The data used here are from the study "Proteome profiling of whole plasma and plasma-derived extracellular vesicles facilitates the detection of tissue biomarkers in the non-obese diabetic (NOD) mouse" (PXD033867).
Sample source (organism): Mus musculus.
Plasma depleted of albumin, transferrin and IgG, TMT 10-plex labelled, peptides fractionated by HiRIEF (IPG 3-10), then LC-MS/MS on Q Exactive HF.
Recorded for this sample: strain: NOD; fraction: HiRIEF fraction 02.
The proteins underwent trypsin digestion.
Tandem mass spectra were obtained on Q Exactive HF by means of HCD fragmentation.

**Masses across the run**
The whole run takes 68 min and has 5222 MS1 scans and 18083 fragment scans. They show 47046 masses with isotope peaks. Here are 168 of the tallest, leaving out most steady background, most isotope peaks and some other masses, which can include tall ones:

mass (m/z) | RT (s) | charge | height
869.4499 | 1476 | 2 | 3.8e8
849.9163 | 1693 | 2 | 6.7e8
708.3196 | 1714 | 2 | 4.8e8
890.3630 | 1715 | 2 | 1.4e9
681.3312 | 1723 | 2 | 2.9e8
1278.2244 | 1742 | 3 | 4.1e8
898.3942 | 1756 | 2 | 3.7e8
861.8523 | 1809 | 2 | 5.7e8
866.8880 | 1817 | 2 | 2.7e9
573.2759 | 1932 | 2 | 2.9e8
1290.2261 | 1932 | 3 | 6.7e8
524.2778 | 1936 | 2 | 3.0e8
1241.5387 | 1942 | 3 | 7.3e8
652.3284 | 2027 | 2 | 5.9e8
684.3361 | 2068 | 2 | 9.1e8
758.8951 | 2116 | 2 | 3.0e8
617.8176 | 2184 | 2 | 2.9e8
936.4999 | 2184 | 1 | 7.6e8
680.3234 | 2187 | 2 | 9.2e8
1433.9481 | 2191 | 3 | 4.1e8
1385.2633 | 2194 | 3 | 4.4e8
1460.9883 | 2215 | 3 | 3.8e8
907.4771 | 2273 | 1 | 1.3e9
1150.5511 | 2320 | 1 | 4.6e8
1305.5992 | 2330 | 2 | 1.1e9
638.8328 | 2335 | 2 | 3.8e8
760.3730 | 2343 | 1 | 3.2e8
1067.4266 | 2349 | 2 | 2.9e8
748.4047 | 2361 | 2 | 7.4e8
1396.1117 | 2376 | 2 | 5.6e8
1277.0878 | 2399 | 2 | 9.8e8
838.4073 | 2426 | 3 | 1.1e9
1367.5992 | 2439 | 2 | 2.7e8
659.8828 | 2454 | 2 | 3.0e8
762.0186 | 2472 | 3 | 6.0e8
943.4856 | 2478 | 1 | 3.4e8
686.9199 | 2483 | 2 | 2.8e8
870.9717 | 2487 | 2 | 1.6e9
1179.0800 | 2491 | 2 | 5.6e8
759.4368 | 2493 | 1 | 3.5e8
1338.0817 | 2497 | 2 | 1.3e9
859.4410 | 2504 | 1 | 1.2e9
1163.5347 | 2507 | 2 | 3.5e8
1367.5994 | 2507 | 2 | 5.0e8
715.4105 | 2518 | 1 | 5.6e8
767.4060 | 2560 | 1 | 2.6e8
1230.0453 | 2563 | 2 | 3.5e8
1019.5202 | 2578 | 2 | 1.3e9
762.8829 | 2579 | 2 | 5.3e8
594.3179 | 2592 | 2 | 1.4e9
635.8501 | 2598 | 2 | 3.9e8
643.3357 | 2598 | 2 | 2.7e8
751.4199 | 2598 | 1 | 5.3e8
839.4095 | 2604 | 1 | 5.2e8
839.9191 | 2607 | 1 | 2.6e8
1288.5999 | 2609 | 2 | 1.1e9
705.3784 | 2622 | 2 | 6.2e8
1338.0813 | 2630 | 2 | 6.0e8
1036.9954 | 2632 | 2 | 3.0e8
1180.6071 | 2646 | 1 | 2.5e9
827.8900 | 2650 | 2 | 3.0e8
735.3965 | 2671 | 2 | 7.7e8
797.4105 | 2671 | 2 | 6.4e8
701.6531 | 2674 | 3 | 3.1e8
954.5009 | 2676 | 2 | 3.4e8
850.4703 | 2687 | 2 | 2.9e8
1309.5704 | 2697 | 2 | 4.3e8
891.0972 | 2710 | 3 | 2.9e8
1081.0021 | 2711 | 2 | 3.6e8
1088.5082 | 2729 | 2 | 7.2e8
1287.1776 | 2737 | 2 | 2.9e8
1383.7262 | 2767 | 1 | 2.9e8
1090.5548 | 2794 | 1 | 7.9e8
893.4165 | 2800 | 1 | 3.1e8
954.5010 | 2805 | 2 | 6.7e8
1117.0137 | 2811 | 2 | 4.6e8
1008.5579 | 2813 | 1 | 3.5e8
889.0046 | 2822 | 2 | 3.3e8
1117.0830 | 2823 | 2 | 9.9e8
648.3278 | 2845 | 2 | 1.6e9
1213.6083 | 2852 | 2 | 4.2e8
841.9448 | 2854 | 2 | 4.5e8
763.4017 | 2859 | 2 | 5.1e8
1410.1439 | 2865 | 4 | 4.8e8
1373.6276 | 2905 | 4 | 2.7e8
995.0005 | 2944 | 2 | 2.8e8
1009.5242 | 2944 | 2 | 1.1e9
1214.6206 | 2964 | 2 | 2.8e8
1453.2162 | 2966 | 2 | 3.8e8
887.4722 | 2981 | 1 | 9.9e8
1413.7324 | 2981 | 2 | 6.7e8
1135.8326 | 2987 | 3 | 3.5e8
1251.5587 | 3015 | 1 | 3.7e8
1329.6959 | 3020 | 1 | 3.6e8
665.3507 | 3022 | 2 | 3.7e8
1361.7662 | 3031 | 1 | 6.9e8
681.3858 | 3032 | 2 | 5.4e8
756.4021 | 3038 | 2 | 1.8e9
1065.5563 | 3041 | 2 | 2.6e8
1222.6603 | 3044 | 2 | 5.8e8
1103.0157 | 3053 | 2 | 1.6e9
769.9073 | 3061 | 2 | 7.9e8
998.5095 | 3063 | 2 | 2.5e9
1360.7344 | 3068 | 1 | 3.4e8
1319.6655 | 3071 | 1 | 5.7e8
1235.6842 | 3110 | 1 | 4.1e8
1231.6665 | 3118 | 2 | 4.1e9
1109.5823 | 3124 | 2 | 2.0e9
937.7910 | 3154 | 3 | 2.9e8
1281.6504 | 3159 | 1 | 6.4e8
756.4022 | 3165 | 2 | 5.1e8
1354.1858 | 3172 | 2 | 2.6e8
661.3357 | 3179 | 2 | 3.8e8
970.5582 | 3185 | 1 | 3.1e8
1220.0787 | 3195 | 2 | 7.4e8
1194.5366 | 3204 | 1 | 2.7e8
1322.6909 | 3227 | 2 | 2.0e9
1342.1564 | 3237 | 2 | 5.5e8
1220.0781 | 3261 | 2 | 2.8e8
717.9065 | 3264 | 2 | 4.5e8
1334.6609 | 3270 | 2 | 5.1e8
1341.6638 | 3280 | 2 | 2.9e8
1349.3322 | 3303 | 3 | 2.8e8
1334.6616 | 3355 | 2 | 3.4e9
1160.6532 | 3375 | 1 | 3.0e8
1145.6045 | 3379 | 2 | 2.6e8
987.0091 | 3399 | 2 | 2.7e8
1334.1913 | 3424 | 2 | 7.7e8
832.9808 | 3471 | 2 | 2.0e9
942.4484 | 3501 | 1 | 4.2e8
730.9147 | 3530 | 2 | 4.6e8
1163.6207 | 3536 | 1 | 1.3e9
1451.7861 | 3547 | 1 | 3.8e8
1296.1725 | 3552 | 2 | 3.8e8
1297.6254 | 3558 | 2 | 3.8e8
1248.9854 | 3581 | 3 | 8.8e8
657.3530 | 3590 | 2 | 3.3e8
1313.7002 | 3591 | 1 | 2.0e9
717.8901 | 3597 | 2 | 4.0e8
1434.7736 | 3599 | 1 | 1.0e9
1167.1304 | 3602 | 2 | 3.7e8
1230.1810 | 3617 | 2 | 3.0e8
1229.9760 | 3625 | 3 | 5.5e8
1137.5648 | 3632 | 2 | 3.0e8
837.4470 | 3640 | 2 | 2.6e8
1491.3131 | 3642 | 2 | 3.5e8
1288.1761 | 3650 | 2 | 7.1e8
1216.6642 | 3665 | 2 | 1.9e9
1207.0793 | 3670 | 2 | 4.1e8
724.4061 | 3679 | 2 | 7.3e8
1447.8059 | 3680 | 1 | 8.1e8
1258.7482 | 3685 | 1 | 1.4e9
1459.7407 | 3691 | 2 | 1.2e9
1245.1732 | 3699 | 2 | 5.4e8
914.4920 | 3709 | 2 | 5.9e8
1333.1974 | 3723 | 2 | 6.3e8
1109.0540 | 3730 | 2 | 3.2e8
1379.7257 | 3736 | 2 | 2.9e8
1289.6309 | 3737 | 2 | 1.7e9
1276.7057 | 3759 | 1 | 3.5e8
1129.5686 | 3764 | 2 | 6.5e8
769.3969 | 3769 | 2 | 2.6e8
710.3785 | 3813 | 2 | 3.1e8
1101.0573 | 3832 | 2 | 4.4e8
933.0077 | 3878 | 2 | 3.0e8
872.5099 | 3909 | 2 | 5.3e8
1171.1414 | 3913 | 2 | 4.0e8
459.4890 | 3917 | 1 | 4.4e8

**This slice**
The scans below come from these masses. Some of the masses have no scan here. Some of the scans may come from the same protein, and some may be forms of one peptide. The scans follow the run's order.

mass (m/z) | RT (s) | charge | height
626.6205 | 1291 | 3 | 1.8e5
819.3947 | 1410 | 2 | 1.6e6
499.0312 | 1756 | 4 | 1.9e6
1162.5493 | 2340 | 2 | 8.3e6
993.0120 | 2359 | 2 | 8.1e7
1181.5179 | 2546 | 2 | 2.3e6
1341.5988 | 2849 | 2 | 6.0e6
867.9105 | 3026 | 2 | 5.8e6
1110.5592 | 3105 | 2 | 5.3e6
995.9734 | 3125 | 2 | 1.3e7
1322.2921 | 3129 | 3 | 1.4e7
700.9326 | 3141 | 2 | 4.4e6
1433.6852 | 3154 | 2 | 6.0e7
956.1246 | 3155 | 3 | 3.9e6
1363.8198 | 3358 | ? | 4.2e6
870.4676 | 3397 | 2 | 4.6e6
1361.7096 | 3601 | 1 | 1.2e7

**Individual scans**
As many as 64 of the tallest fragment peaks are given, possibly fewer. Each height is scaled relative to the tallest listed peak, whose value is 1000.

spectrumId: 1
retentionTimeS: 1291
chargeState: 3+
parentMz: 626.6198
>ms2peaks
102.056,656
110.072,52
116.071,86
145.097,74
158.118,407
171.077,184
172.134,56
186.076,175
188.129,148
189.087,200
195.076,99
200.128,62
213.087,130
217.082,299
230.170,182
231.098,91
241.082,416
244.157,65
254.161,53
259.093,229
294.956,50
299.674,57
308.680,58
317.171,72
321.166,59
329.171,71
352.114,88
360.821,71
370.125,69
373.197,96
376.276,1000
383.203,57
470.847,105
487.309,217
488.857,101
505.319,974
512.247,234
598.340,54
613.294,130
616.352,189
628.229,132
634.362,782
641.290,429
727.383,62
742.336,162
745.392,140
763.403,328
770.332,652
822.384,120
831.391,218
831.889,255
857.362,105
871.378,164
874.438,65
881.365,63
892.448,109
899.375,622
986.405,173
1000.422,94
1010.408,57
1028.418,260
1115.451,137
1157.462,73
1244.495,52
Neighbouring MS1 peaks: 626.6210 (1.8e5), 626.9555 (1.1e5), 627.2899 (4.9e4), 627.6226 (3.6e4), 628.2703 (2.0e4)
Labelled peaks: 376.276 is y1 +K[+229.1629], 505.319 is y2 +E, 634.362 is y3 +E, 763.403 is y4 +E, 892.448 is y5 +E, 831.391 is y11(2+), 217.082 is b2 +TD, 857.362 is b7, 986.405 is b8 +E, 1115.451 is b9 +E, 1244.495 is b10 +E, 487.309 is y2-18, 244.157 is y2-18(2+), 616.352 is y3-18, 308.680 is y3-18(2+), 745.392 is y4-18, 373.197 is y4-18(2+), 874.438 is y5-18, 822.384 is y11-18(2+), 189.087 is a2, 213.087 is int DP, 231.098 is int EE-28, 241.082 is int EE-18, 254.161 is int PR, 259.093 is int EE, 383.203 is int PRE, 512.247 is int PREE, 641.290 is int PREEE, 770.332 is int PREEEE, 102.056 is immonium E, 230.170 is whole tag, 831.889 is y11(2+) isotope
Best match: TDPREEEEEEEEK[+229.1629] [0.99]
Protein: Protein Z-dependent protease inhibitor (Serpina10, Q8R121)

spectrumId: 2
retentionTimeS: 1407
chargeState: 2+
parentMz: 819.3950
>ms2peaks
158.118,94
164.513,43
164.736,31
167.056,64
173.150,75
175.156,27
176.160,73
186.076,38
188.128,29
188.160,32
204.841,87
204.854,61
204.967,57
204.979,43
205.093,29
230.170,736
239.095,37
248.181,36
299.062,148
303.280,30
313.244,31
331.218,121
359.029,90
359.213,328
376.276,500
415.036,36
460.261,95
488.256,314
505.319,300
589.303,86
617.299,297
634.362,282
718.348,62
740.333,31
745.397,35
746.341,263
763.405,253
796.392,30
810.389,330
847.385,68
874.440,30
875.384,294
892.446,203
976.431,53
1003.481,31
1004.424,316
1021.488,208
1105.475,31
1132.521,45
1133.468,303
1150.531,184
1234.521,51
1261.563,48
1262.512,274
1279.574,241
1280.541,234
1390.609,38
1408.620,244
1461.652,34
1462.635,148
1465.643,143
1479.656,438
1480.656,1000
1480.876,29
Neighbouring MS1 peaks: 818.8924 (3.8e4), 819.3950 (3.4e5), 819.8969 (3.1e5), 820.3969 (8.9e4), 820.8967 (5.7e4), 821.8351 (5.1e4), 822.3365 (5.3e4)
Relative to scan 1, the neutral mass is about 240.06 Da lighter. Recurring here: that scan's y1, y2, y3, y4 and y5. Moved by the same mass: that scan's b7 to 617.299 (b3 here), b8 to 746.341 (b4 here), b9 to 875.384 (b5 here), b10 to 1004.424 (b6 here).
Labelled peaks: 376.276 is y1 +K[+229.1629], 505.319 is y2 +E, 634.362 is y3 +E, 763.405 is y4 +E, 892.446 is y5 +E, 1021.488 is y6 +E, 1150.531 is y7 +E, 1279.574 is y8 +E, 359.213 is b1 +[+229.1629]-E, 488.256 is b2 +E, 617.299 is b3 +E, 746.341 is b4 +E, 875.384 is b5 +E, 1004.424 is b6 +E, 1133.468 is b7 +E, 1262.512 is b8 +E, 745.397 is y4-18, 874.440 is y5-18, 1003.481 is y6-18, 1132.521 is y7-18, 1261.563 is y8-18, 331.218 is a1, 460.261 is a2, 589.303 is a3, 718.348 is a4, 847.385 is a5, 976.431 is a6, 1105.475 is a7, 1234.521 is a8, 810.389 is prec-18(2+), 230.170 is whole tag
Best match: [+229.1629]-EEEEEEEEK[+229.1629] [0.99]
Protein: Protein Z-dependent protease inhibitor (Serpina10, Q8R121) (or a close relative)

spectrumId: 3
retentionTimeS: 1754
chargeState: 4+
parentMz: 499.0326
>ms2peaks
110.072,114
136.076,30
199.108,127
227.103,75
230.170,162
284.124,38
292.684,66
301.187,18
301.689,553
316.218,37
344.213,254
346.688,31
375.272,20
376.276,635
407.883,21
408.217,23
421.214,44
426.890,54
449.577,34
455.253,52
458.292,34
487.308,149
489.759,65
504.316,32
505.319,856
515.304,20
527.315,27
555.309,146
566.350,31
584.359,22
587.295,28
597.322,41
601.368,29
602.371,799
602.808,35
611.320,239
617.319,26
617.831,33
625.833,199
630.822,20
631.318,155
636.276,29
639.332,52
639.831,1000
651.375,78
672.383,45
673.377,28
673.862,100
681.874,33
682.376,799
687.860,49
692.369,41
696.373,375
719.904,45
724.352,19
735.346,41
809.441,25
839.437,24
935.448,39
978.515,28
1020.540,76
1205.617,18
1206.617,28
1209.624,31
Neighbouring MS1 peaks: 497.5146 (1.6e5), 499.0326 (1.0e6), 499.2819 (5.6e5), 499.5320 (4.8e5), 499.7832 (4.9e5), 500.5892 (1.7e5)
Labelled peaks: 376.276 is y1 +K[+229.1629], 505.319 is y2 +E, 602.371 is y3 +P, 301.689 is y3(2+), 651.375 is y9(2+), 719.904 is y10(2+) +H, 344.213 is b1 +[+229.1629]-N, 555.309 is b3 +PN, 692.369 is b4 +H, 346.688 is b4(2+), 839.437 is b5 +F, 611.320 is b8(2+) +RPE, 407.883 is b8(3+), 639.831 is b9(2+) +G, 426.890 is b9(3+), 696.373 is b10(2+) +L, 487.308 is y2-18, 584.359 is y3-18, 292.684 is y3-18(2+), 978.515 is b6-17, 489.759 is b6-17(2+), 602.808 is b8-17(2+), 630.822 is b9-18(2+), 631.318 is b9-17(2+), 687.860 is b10-17(2+), 316.218 is a1, 527.315 is a3, 199.108 is int PE-28, 227.103 is int PE, 284.124 is int PEG, 110.072 is immonium H, 230.170 is whole tag, 408.217 is b8(3+) isotope
Best match: [+229.1629]-NPNHFRPEGLPEK[+229.1629] [0.99]
Protein: Serum amyloid A-4 protein (Saa4, P31532)

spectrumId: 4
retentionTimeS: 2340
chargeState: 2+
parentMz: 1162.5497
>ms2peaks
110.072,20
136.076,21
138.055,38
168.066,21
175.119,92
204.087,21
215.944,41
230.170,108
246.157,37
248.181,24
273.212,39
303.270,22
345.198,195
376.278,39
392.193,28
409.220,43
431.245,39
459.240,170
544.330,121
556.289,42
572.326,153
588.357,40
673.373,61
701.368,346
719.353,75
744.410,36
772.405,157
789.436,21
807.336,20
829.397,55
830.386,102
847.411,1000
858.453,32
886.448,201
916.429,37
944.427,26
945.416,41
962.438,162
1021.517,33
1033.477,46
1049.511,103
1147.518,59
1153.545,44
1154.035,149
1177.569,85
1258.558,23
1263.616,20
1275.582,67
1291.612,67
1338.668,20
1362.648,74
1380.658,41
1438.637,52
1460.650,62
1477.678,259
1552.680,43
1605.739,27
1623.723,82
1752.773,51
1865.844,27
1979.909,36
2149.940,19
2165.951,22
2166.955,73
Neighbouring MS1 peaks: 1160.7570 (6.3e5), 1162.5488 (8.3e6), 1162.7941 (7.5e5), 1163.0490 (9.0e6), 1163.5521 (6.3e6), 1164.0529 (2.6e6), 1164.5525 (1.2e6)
Labelled peaks: 175.119 is y1 +R, 246.157 is y2 +A, 409.220 is y3 +Y, 556.289 is y4 +F, 719.353 is y5 +Y, 847.411 is y6 +Q, 962.438 is y7 +D, 1033.477 is y8 +A, 1147.518 is y9 +N, 1275.582 is y10 +Q, 1438.637 is y11 +Y, 1552.680 is y12 +N, 1623.723 is y13 +A, 1752.773 is y14 +E, 1865.844 is y15 +L, 345.198 is b1 +[+229.1629]-D, 459.240 is b2 +N, 572.326 is b3 +L, 701.368 is b4 +E, 772.405 is b5 +A, 886.448 is b6 +N, 1049.511 is b7 +Y, 1177.569 is b8 +Q, 1291.612 is b9 +N, 1362.648 is b10 +A, 1477.678 is b11 +D, 1605.739 is b12 +Q, 392.193 is y3-17, 830.386 is y6-17, 944.427 is y7-18, 945.416 is y7-17, 1258.558 is y10-17, 1460.650 is b11-17, 431.245 is a2, 544.330 is a3, 673.373 is a4, 744.410 is a5, 858.453 is a6, 1021.517 is a7, 1263.616 is a9, 1153.545 is prec-18(2+), 1154.035 is prec-17(2+), 136.076 is immonium Y, 230.170 is whole tag
Best match: [+229.1629]-DNLEANYQNADQYFYAR [0.99]
Protein: Serum amyloid A-4 protein (Saa4, P31532)

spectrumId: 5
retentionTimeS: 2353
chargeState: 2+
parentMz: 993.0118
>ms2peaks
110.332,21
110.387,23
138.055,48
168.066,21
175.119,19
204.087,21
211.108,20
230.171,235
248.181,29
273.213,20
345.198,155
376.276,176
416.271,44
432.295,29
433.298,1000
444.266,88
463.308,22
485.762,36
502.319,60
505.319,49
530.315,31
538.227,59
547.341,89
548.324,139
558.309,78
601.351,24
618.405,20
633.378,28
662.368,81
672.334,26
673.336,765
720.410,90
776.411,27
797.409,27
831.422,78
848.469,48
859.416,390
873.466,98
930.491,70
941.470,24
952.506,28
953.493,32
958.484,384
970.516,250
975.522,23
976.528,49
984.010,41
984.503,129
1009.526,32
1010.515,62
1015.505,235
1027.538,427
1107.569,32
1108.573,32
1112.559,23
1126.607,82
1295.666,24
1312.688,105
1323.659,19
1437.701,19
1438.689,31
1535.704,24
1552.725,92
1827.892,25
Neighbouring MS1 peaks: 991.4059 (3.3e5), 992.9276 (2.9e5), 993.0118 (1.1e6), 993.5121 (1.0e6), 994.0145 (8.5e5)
Labelled peaks: 376.276 is y1 +K[+229.1629], 433.298 is y2 +G, 548.324 is y3 +N[+0.9840], 662.368 is y4 +N, 776.411 is y5 +N, 873.466 is y6 +P, 970.516 is y7 +P, 485.762 is y7(2+), 1027.538 is y8 +G, 1126.607 is y9 +V, 1312.688 is y10 +W, 345.198 is b1 +[+229.1629]-D, 444.266 is b2 +V, 558.309 is b3 +N, 673.336 is b4 +D, 859.416 is b5 +W, 958.484 is b6 +V, 1015.505 is b7 +G, 1112.559 is b8 +P, 1323.659 is b10 +PN, 1437.701 is b11 +N, 1552.725 is b12 +N[+0.9840], 953.493 is y7-17, 1010.515 is y8-17, 1295.666 is y10-17, 1535.704 is b12-17, 416.271 is a2, 530.315 is a3, 831.422 is a5, 930.491 is a6, 984.010 is prec-18(2+), 984.503 is prec-17(2+), 538.227 is int PPNNN[+0.9840], 230.171 is whole tag
Best match: [+229.1629]-DVNDWVGPPNNN[+0.9840]GK[+229.1629] [0.99]
Protein: Alpha-amylase 1 (Amy1, P00687)

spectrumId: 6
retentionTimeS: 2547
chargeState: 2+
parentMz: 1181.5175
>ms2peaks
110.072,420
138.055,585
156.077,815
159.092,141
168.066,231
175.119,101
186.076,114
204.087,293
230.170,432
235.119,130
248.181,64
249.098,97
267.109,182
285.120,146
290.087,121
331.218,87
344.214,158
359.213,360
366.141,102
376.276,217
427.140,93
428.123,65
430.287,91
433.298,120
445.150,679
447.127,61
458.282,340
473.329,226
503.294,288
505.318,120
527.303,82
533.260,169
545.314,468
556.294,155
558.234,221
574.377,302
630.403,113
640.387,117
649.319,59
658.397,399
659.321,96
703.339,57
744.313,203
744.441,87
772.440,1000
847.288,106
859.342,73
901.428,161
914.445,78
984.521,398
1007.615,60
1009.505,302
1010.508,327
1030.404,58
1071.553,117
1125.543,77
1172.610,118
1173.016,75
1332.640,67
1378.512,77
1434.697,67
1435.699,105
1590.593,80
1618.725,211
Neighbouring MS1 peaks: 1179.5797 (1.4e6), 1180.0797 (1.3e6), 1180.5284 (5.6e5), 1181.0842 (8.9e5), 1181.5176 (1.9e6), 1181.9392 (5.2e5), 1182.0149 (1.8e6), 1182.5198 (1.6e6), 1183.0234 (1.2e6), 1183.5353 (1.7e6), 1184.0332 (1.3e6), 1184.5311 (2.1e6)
Labelled peaks: 156.077 is y1 +H, 285.120 is y2 +E, 445.150 is y3 +C[+57.0215], 558.234 is y4 +I, 744.313 is y5 +W, 859.342 is y6 +D, 1030.404 is y8 +GN, 1378.512 is y11 +STC[+57.0215], 1590.593 is y13 +PD, 359.213 is b1 +[+229.1629]-E, 458.282 is b2 +V, 545.314 is b3 +S, 658.397 is b4 +I, 772.440 is b5 +N, 984.521 is b7 +PD, 1071.553 is b8 +S, 1172.610 is b9 +T, 1332.640 is b10 +C[+57.0215], 1618.725 is b13 +GND, 267.109 is y2-18, 427.140 is y3-18, 527.303 is b3-18, 640.387 is b4-18, 331.218 is a1, 430.287 is a2, 630.403 is a4, 744.441 is a5, 447.127 is int C[+57.0215]GND, 110.072 is immonium H, 159.092 is immonium W, 230.170 is whole tag
Best match: [+229.1629]-EVSINPDSTC[+57.0215]GNDWIC[+57.0215]EH [0.99]
Protein: Alpha-amylase 1 (Amy1, P00687)

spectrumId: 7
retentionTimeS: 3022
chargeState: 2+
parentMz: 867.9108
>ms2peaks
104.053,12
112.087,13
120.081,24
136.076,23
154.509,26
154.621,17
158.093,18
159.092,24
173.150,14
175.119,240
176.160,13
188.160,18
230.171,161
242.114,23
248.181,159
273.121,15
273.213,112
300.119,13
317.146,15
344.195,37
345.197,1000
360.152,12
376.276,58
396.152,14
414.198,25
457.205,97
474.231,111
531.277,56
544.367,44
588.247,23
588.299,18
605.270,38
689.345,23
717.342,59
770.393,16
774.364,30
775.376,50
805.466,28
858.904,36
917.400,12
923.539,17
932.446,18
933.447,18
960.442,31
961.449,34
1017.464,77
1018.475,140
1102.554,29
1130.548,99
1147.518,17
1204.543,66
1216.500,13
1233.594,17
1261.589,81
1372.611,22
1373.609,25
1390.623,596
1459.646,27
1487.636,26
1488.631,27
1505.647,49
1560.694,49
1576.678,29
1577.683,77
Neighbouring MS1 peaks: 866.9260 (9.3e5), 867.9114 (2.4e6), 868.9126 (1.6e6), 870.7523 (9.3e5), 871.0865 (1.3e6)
Labelled peaks: 175.119 is y1 +R, 474.231 is y4 +PSD, 605.270 is y5 +M, 775.376 is y7 +GL, 961.449 is y8 +W, 1018.475 is y9 +G, 1147.518 is y10 +E, 1204.543 is y11 +G, 1390.623 is y12 +W, 345.197 is b1 +[+229.1629]-N[+0.9840], 531.277 is b2 +W, 588.299 is b3 +G, 717.342 is b4 +E, 774.364 is b5 +G, 960.442 is b6 +W, 1017.464 is b7 +G, 1130.548 is b8 +L, 1261.589 is b9 +M, 1560.694 is b12 +PSD, 158.093 is y1-17, 273.121 is y2-17, 360.152 is y3-17, 457.205 is y4-17, 588.247 is y5-17, 1372.611 is y12-18, 689.345 is a4, 932.446 is a6, 1102.554 is a8, 1233.594 is a9, 858.904 is prec-18(2+), 300.119 is int PSD, 104.053 is immonium M, 112.087 is immonium R-17, 159.092 is immonium W, 230.171 is whole tag, 933.447 is a6 isotope, 1373.609 is y12-18 isotope
Best match: [+229.1629]-N[+0.9840]WGEGWGLMPSDR [0.99]
Protein: Alpha-amylase 1 (Amy1, P00687)

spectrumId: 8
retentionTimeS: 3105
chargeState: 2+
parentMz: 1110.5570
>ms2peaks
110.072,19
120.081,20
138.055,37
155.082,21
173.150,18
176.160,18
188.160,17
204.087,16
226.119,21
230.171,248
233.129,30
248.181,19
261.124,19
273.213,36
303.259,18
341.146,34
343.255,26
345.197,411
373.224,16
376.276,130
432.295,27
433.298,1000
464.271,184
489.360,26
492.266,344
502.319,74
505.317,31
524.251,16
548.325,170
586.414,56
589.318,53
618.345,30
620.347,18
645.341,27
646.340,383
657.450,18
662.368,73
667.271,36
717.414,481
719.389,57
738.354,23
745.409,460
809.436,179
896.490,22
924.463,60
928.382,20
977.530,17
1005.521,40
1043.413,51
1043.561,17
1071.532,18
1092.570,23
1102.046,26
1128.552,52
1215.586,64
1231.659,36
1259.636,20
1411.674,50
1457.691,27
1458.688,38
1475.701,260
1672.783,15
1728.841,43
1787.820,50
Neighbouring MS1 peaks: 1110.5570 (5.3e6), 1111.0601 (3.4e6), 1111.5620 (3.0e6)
Labelled peaks: 376.276 is y1 +K[+229.1629], 433.298 is y2 +G, 548.325 is y3 +D, 662.368 is y4 +N, 809.436 is y5 +F, 924.463 is y6 +D, 1071.532 is y7 +F, 1128.552 is y8 +G, 1215.586 is y9 +S, 1475.701 is y11 +PY, 738.354 is y11(2+), 1728.841 is y14 +PGV, 345.197 is b1 +[+229.1629]-D, 492.266 is b2 +F, 589.318 is b3 +P, 646.340 is b4 +G, 745.409 is b5 +V, 1005.521 is b7 +PY, 1411.674 is b11, 1672.783 is b13 +FN, 1787.820 is b14 +D, 645.341 is y4-17, 1457.691 is y11-18, 1458.688 is y11-17, 464.271 is a2, 618.345 is a4, 717.414 is a5, 977.530 is a7, 1102.046 is prec-17(2+), 155.082 is int PG, 233.129 is int PY-28, 261.124 is int PY, 667.271 is int PYSGFD, 120.081 is immonium F, 230.171 is whole tag
Best match: [+229.1629]-DFPGVPYSGFDFNDGK[+229.1629] [0.99]
Protein: Alpha-amylase 1 (Amy1, P00687)

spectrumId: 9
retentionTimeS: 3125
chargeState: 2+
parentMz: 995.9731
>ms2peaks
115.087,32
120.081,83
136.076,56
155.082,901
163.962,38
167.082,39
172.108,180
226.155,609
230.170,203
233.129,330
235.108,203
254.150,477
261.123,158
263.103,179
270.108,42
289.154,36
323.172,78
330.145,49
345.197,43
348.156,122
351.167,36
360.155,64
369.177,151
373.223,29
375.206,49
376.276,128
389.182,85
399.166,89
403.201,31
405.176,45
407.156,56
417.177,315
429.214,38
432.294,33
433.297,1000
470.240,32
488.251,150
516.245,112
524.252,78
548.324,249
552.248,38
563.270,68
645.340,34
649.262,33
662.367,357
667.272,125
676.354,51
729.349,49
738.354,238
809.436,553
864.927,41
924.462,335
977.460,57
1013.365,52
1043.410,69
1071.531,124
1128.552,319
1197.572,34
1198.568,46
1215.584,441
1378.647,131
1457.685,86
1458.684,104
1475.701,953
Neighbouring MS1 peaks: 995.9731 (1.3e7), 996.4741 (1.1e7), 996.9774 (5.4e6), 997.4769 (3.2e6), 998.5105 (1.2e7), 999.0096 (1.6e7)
Against scan 8, the neutral mass is about 229.17 Da lighter. Recurring here: that scan's y4, y5, y6, y7, y8, y9, y11 and y11(2+). Moved by the same mass: scan 8's b2 to 263.103, b3 to 360.155, b4 to 417.177, b5 to 516.245.
Labelled peaks: 376.276 is y1 +K[+229.1629], 433.297 is y2 +G, 548.324 is y3 +D, 662.367 is y4 +N, 809.436 is y5 +F, 924.462 is y6 +D, 1071.531 is y7 +F, 1128.552 is y8 +G, 1215.584 is y9 +S, 1378.647 is y10 +Y, 1475.701 is y11 +P, 738.354 is y11(2+), 864.927 is y14(2+) +PGV, 263.103 is b2 +DF, 360.155 is b3 +P, 417.177 is b4 +G, 516.245 is b5 +V, 645.340 is y4-17, 1197.572 is y9-18, 1198.568 is y9-17, 1457.685 is y11-18, 1458.684 is y11-17, 729.349 is y11-18(2+), 399.166 is b4-18, 235.108 is a2, 389.182 is a4, 488.251 is a5, 155.082 is int PG, 233.129 is int PY-28, 254.150 is int PGV, 261.123 is int PY, 330.145 is int PYS-18, 348.156 is int PYS, 405.176 is int PYSG, 407.156 is int SGFD, 552.248 is int PYSGF, 667.272 is int PYSGFD, 120.081 is immonium F, 136.076 is immonium Y, 230.170 is whole tag
Best match: DFPGVPYSGFDFNDGK[+229.1629] [0.99]
Protein: Alpha-amylase 1 (Amy1, P00687)

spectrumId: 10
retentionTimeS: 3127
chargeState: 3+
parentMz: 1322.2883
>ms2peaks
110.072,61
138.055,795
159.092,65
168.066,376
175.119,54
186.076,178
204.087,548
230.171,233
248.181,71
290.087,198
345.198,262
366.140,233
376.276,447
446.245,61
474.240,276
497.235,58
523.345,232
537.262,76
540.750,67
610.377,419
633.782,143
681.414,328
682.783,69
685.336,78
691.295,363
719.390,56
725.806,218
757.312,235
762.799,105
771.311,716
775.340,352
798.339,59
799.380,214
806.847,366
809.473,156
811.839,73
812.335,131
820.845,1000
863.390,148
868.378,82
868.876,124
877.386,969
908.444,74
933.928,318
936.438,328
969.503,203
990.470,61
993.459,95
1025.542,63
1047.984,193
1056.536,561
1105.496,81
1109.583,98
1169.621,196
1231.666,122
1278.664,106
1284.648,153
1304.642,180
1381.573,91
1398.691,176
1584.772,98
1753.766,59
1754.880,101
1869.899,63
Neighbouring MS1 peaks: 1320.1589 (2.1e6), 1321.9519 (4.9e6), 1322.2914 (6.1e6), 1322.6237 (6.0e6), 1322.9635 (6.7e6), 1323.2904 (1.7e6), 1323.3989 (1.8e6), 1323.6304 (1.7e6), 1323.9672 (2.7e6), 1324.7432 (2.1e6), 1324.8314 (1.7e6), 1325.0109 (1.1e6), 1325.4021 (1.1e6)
Labelled peaks: 376.276 is y1 +K[+229.1629], 523.345 is y2 +F, 610.377 is y3 +S, 681.414 is y4 +A, 809.473 is y5 +Q, 969.503 is y6 +C[+57.0215], 1056.536 is y7 +S, 1169.621 is y8 +I, 1284.648 is y9 +D, 1398.691 is y10 +N, 1584.772 is y11 +W, 1754.880 is y13 +GL, 1869.899 is y14 +N[+0.9840], 345.198 is b1 +[+229.1629]-D, 474.240 is b2 +E, 685.336 is b4 +PN, 799.380 is b5 +N, 936.438 is b6 +H, 993.459 is b7 +G, 497.235 is b7(2+), 540.750 is b8(2+) +S, 633.782 is b10(2+) +GE, 1381.573 is b11 +D, 691.295 is b11(2+), 771.311 is b12(2+) +C[+57.0215], 820.845 is b13(2+) +V, 1753.766 is b14 +I, 877.386 is b14(2+), 933.928 is b15(2+) +I, 990.470 is b16(2+) +L, 1047.984 is b17(2+) +D, 1105.496 is b18(2+) +N[+0.9840], 682.783 is b11-17(2+), 762.799 is b12-17(2+), 811.839 is b13-18(2+), 812.335 is b13-17(2+), 868.378 is b14-18(2+), 868.876 is b14-17(2+), 446.245 is a2, 908.444 is a6, 110.072 is immonium H, 159.092 is immonium W, 230.171 is whole tag
Best match: [+229.1629]-DEPNNHGSGEDC[+57.0215]VIILDN[+0.9840]GLWNDISC[+57.0215]QASFK[+229.1629] with an M+1 precursor [0.90]
Protein: Mannose-binding protein A (Mbl1, P39039)

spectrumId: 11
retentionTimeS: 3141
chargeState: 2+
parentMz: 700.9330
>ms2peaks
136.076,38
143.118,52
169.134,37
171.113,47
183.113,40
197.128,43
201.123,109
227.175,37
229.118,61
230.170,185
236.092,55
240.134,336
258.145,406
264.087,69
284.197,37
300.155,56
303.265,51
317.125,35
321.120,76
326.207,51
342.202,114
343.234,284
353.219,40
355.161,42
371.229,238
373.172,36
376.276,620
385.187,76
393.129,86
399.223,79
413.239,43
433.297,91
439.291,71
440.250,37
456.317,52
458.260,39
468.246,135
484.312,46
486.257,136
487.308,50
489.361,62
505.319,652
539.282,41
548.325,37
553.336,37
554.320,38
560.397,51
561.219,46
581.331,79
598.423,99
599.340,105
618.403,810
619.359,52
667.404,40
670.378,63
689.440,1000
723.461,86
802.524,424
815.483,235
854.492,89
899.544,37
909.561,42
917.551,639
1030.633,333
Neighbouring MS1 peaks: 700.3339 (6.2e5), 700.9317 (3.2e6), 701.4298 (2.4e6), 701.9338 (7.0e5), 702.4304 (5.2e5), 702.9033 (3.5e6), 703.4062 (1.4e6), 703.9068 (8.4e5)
Labelled peaks: 376.276 is y1 +K[+229.1629], 505.319 is y2 +E, 618.403 is y3 +L, 689.440 is y4 +A, 802.524 is y5 +L, 917.551 is y6 +D, 1030.633 is y7 +L, 201.123 is b2 +LS, 258.145 is b3 +G, 371.229 is b4 +L, 484.312 is b5 +L, 599.340 is b6 +D, 487.308 is y2-18, 899.544 is y6-18, 183.113 is b2-18, 240.134 is b3-18, 353.219 is b4-18, 581.331 is b6-18, 343.234 is a4, 456.317 is a5, 143.118 is int GL-28, 171.113 is int GL, 227.175 is int LL, 229.118 is int LD, 284.197 is int GLL, 300.155 is int DLA, 342.202 is int LLD, 399.223 is int GLLD, 413.239 is int LDLA, 230.170 is whole tag
Best match: LSGLLDLALEK[+229.1629] [0.99]
Protein: Alpha-amylase 1 (Amy1, P00687)

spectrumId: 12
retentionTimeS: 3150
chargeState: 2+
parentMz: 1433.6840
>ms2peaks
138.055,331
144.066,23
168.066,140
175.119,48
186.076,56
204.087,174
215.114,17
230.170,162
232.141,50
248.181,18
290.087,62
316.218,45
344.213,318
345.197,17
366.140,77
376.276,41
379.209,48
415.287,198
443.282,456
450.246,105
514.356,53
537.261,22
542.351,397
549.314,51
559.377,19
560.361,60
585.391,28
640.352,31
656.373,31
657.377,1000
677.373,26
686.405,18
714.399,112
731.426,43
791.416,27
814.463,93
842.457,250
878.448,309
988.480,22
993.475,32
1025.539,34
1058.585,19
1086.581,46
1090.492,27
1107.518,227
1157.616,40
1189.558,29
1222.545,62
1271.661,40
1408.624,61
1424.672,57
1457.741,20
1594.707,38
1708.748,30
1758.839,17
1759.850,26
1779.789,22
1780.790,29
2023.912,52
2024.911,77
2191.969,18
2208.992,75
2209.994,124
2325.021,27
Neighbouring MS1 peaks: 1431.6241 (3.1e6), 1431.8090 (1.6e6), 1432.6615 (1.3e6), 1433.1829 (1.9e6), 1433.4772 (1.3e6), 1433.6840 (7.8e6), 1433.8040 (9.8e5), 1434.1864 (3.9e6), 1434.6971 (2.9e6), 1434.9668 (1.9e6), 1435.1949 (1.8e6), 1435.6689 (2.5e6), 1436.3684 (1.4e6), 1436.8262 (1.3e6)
Labelled peaks: 175.119 is y1 +R, 232.141 is y2 +G, 379.209 is y3 +F, 450.246 is y4 +A, 549.314 is y5 +V, 677.373 is y6 +Q, 791.416 is y7 +N, 878.448 is y8 +S, 993.475 is y9 +D, 1107.518 is y10 +N, 1222.545 is y11 +D, 1408.624 is y12 +W, 1594.707 is y13 +W, 1708.748 is y14 +N, 1779.789 is y15 +A, 2023.912 is y17 +PF, 2208.992 is y19 +GQ, 344.213 is b1 +[+229.1629]-N, 443.282 is b2 +V, 542.351 is b3 +V, 657.377 is b4 +N[+0.9840], 714.399 is b5 +G, 842.457 is b6 +Q, 1086.581 is b8 +PF, 1157.616 is b9 +A, 1271.661 is b10 +N, 1457.741 is b11 +W, 1758.839 is b13 +WD, 215.114 is y2-17, 1090.492 is y10-17, 2191.969 is y19-17, 640.352 is b4-17, 316.218 is a1, 415.287 is a2, 514.356 is a3, 686.405 is a5, 814.463 is a6, 1058.585 is a8, 1424.672 is prec-17(2+), 230.170 is whole tag, 1759.850 is b13 isotope, 1780.790 is y15 isotope, 2024.911 is y17 isotope, 2209.994 is y19 isotope
Best match: [+229.1629]-NVVN[+0.9840]GQPFANWWDNDSNQVAFGR with an M+1 precursor [0.90]
Protein: Alpha-amylase 1 (Amy1, P00687)

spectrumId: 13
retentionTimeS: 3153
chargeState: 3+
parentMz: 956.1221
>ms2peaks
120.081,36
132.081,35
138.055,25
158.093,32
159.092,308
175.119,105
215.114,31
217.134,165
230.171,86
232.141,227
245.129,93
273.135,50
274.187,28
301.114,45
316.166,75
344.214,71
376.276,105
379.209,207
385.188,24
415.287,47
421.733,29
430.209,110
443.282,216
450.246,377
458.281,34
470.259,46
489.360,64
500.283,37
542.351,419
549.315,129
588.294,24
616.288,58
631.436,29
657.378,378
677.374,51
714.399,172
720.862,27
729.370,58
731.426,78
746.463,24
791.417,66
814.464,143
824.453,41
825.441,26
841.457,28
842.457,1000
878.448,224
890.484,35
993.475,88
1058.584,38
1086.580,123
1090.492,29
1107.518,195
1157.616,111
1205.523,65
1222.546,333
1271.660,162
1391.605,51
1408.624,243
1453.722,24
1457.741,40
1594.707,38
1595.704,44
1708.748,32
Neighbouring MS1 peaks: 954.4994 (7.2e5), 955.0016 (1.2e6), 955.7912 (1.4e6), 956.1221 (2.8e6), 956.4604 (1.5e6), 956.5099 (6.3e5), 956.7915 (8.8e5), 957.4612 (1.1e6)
Labelled peaks: 175.119 is y1 +R, 232.141 is y2 +G, 379.209 is y3 +F, 450.246 is y4 +A, 549.315 is y5 +V, 677.374 is y6 +Q, 791.417 is y7 +N, 878.448 is y8 +S, 993.475 is y9 +D, 1107.518 is y10 +N, 1222.546 is y11 +D, 1408.624 is y12 +W, 1594.707 is y13 +W, 1708.748 is y14 +N, 344.214 is b1 +[+229.1629]-N, 443.282 is b2 +V, 542.351 is b3 +V, 657.378 is b4 +N[+0.9840], 714.399 is b5 +G, 842.457 is b6 +Q, 1086.580 is b8 +PF, 1157.616 is b9 +A, 1271.660 is b10 +N, 1457.741 is b11 +W, 158.093 is y1-17, 215.114 is y2-17, 1090.492 is y10-17, 1205.523 is y11-17, 1391.605 is y12-17, 824.453 is b6-18, 415.287 is a2, 814.464 is a6, 1058.584 is a8, 217.134 is int PF-28, 245.129 is int PF, 301.114 is int N[+0.9840]GQ, 316.166 is int PFA, 430.209 is int GQPF, 616.288 is int PFANW, 120.081 is immonium F, 159.092 is immonium W, 230.171 is whole tag, 1595.704 is y13 isotope
Best match: [+229.1629]-NVVN[+0.9840]GQPFANWWDNDSNQVAFGR with an M+1 precursor [0.90]
Protein: Alpha-amylase 1 (Amy1, P00687)

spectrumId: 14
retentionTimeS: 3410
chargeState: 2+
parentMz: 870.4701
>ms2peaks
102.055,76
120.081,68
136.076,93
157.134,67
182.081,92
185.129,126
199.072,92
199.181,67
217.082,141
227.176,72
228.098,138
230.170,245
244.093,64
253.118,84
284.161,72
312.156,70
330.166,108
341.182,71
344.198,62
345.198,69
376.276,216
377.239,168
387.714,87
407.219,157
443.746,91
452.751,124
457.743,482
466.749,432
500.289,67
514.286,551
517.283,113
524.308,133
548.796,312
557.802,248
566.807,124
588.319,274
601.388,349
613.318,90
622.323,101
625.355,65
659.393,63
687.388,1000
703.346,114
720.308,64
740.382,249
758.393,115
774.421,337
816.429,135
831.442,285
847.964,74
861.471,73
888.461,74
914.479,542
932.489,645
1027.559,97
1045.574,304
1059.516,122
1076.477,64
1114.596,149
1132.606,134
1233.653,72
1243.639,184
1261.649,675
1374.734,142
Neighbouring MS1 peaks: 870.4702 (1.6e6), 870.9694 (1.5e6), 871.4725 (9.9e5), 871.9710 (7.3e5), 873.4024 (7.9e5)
Labelled peaks: 182.081 is y1 +Y, 253.118 is y2 +A, 517.283 is b3 +[+229.1629]-GTE, 588.319 is b4 +A, 687.388 is b5 +V, 774.421 is b6 +S, 831.442 is b7 +G, 932.489 is b8 +T, 1045.574 is b9 +L, 1132.606 is b10 +S, 1261.649 is b11 +E, 1374.734 is b12 +I, 914.479 is b8-18, 1027.559 is b9-18, 1114.596 is b10-18, 1243.639 is b11-18, 659.393 is a5, 1233.653 is a11, 157.134 is int IA-28, 185.129 is int IA, 199.072 is int SE-18, 199.181 is int II-28, 217.082 is int SE, 227.176 is int II, 312.156 is int LSE-18, 330.166 is int LSE, 102.055 is immonium E, 136.076 is immonium Y, 230.170 is whole tag
Best match: [+229.1629]-GTEAVSGTLSEIIAY [0.99]
Protein: Protein Z-dependent protease inhibitor (Serpina10, Q8R121)

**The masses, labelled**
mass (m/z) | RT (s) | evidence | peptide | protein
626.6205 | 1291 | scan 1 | TDPREEEEEEEEK[+229.1629] | Serpina10
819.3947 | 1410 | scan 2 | [+229.1629]-EEEEEEEEK[+229.1629] | Serpina10 (or a close relative)
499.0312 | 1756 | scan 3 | [+229.1629]-NPNHFRPEGLPEK[+229.1629] | Saa4
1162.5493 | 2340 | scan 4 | [+229.1629]-DNLEANYQNADQYFYAR | Saa4
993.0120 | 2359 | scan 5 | [+229.1629]-DVNDWVGPPNNN[+0.9840]GK[+229.1629] | Amy1
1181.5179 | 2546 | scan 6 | [+229.1629]-EVSINPDSTC[+57.0215]GNDWIC[+57.0215]EH | Amy1
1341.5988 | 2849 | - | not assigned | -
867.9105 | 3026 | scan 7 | [+229.1629]-N[+0.9840]WGEGWGLMPSDR | Amy1
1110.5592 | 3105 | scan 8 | [+229.1629]-DFPGVPYSGFDFNDGK[+229.1629] | Amy1
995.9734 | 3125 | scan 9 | DFPGVPYSGFDFNDGK[+229.1629] | Amy1
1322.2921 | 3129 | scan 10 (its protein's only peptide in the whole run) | [+229.1629]-DEPNNHGSGEDC[+57.0215]VIILDN[+0.9840]GLWNDISC[+57.0215]QASFK[+229.1629] with an M+1 precursor | Mbl1 (rests on one peptide)
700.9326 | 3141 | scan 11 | LSGLLDLALEK[+229.1629] | Amy1
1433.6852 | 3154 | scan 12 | [+229.1629]-NVVN[+0.9840]GQPFANWWDNDSNQVAFGR with an M+1 precursor | Amy1
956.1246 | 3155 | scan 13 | [+229.1629]-NVVN[+0.9840]GQPFANWWDNDSNQVAFGR with an M+1 precursor | Amy1
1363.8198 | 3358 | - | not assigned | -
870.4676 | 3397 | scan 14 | [+229.1629]-GTEAVSGTLSEIIAY | Serpina10
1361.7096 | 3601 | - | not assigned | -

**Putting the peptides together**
- Scans 1, 2 and 14: 3 peptides of Protein Z-dependent protease inhibitor (Serpina10, Q8R121). These scans cover residues 51-63 and 398-412 of its 448 residues. 1 of the peptides could also come from a close relative.
- Scans 3 and 4: 2 peptides of Serum amyloid A-4 protein (Saa4, P31532). These scans cover residues 41-57 and 117-129 of its 130 residues.
- Scans 5, 6, 7, 8, 9, 11, 12 and 13: 6 peptides of Alpha-amylase 1 (Amy1, P00687). These scans cover residues 140-155, 177-187, 294-306, 368-381, 384-401 and 414-436 of its 511 residues.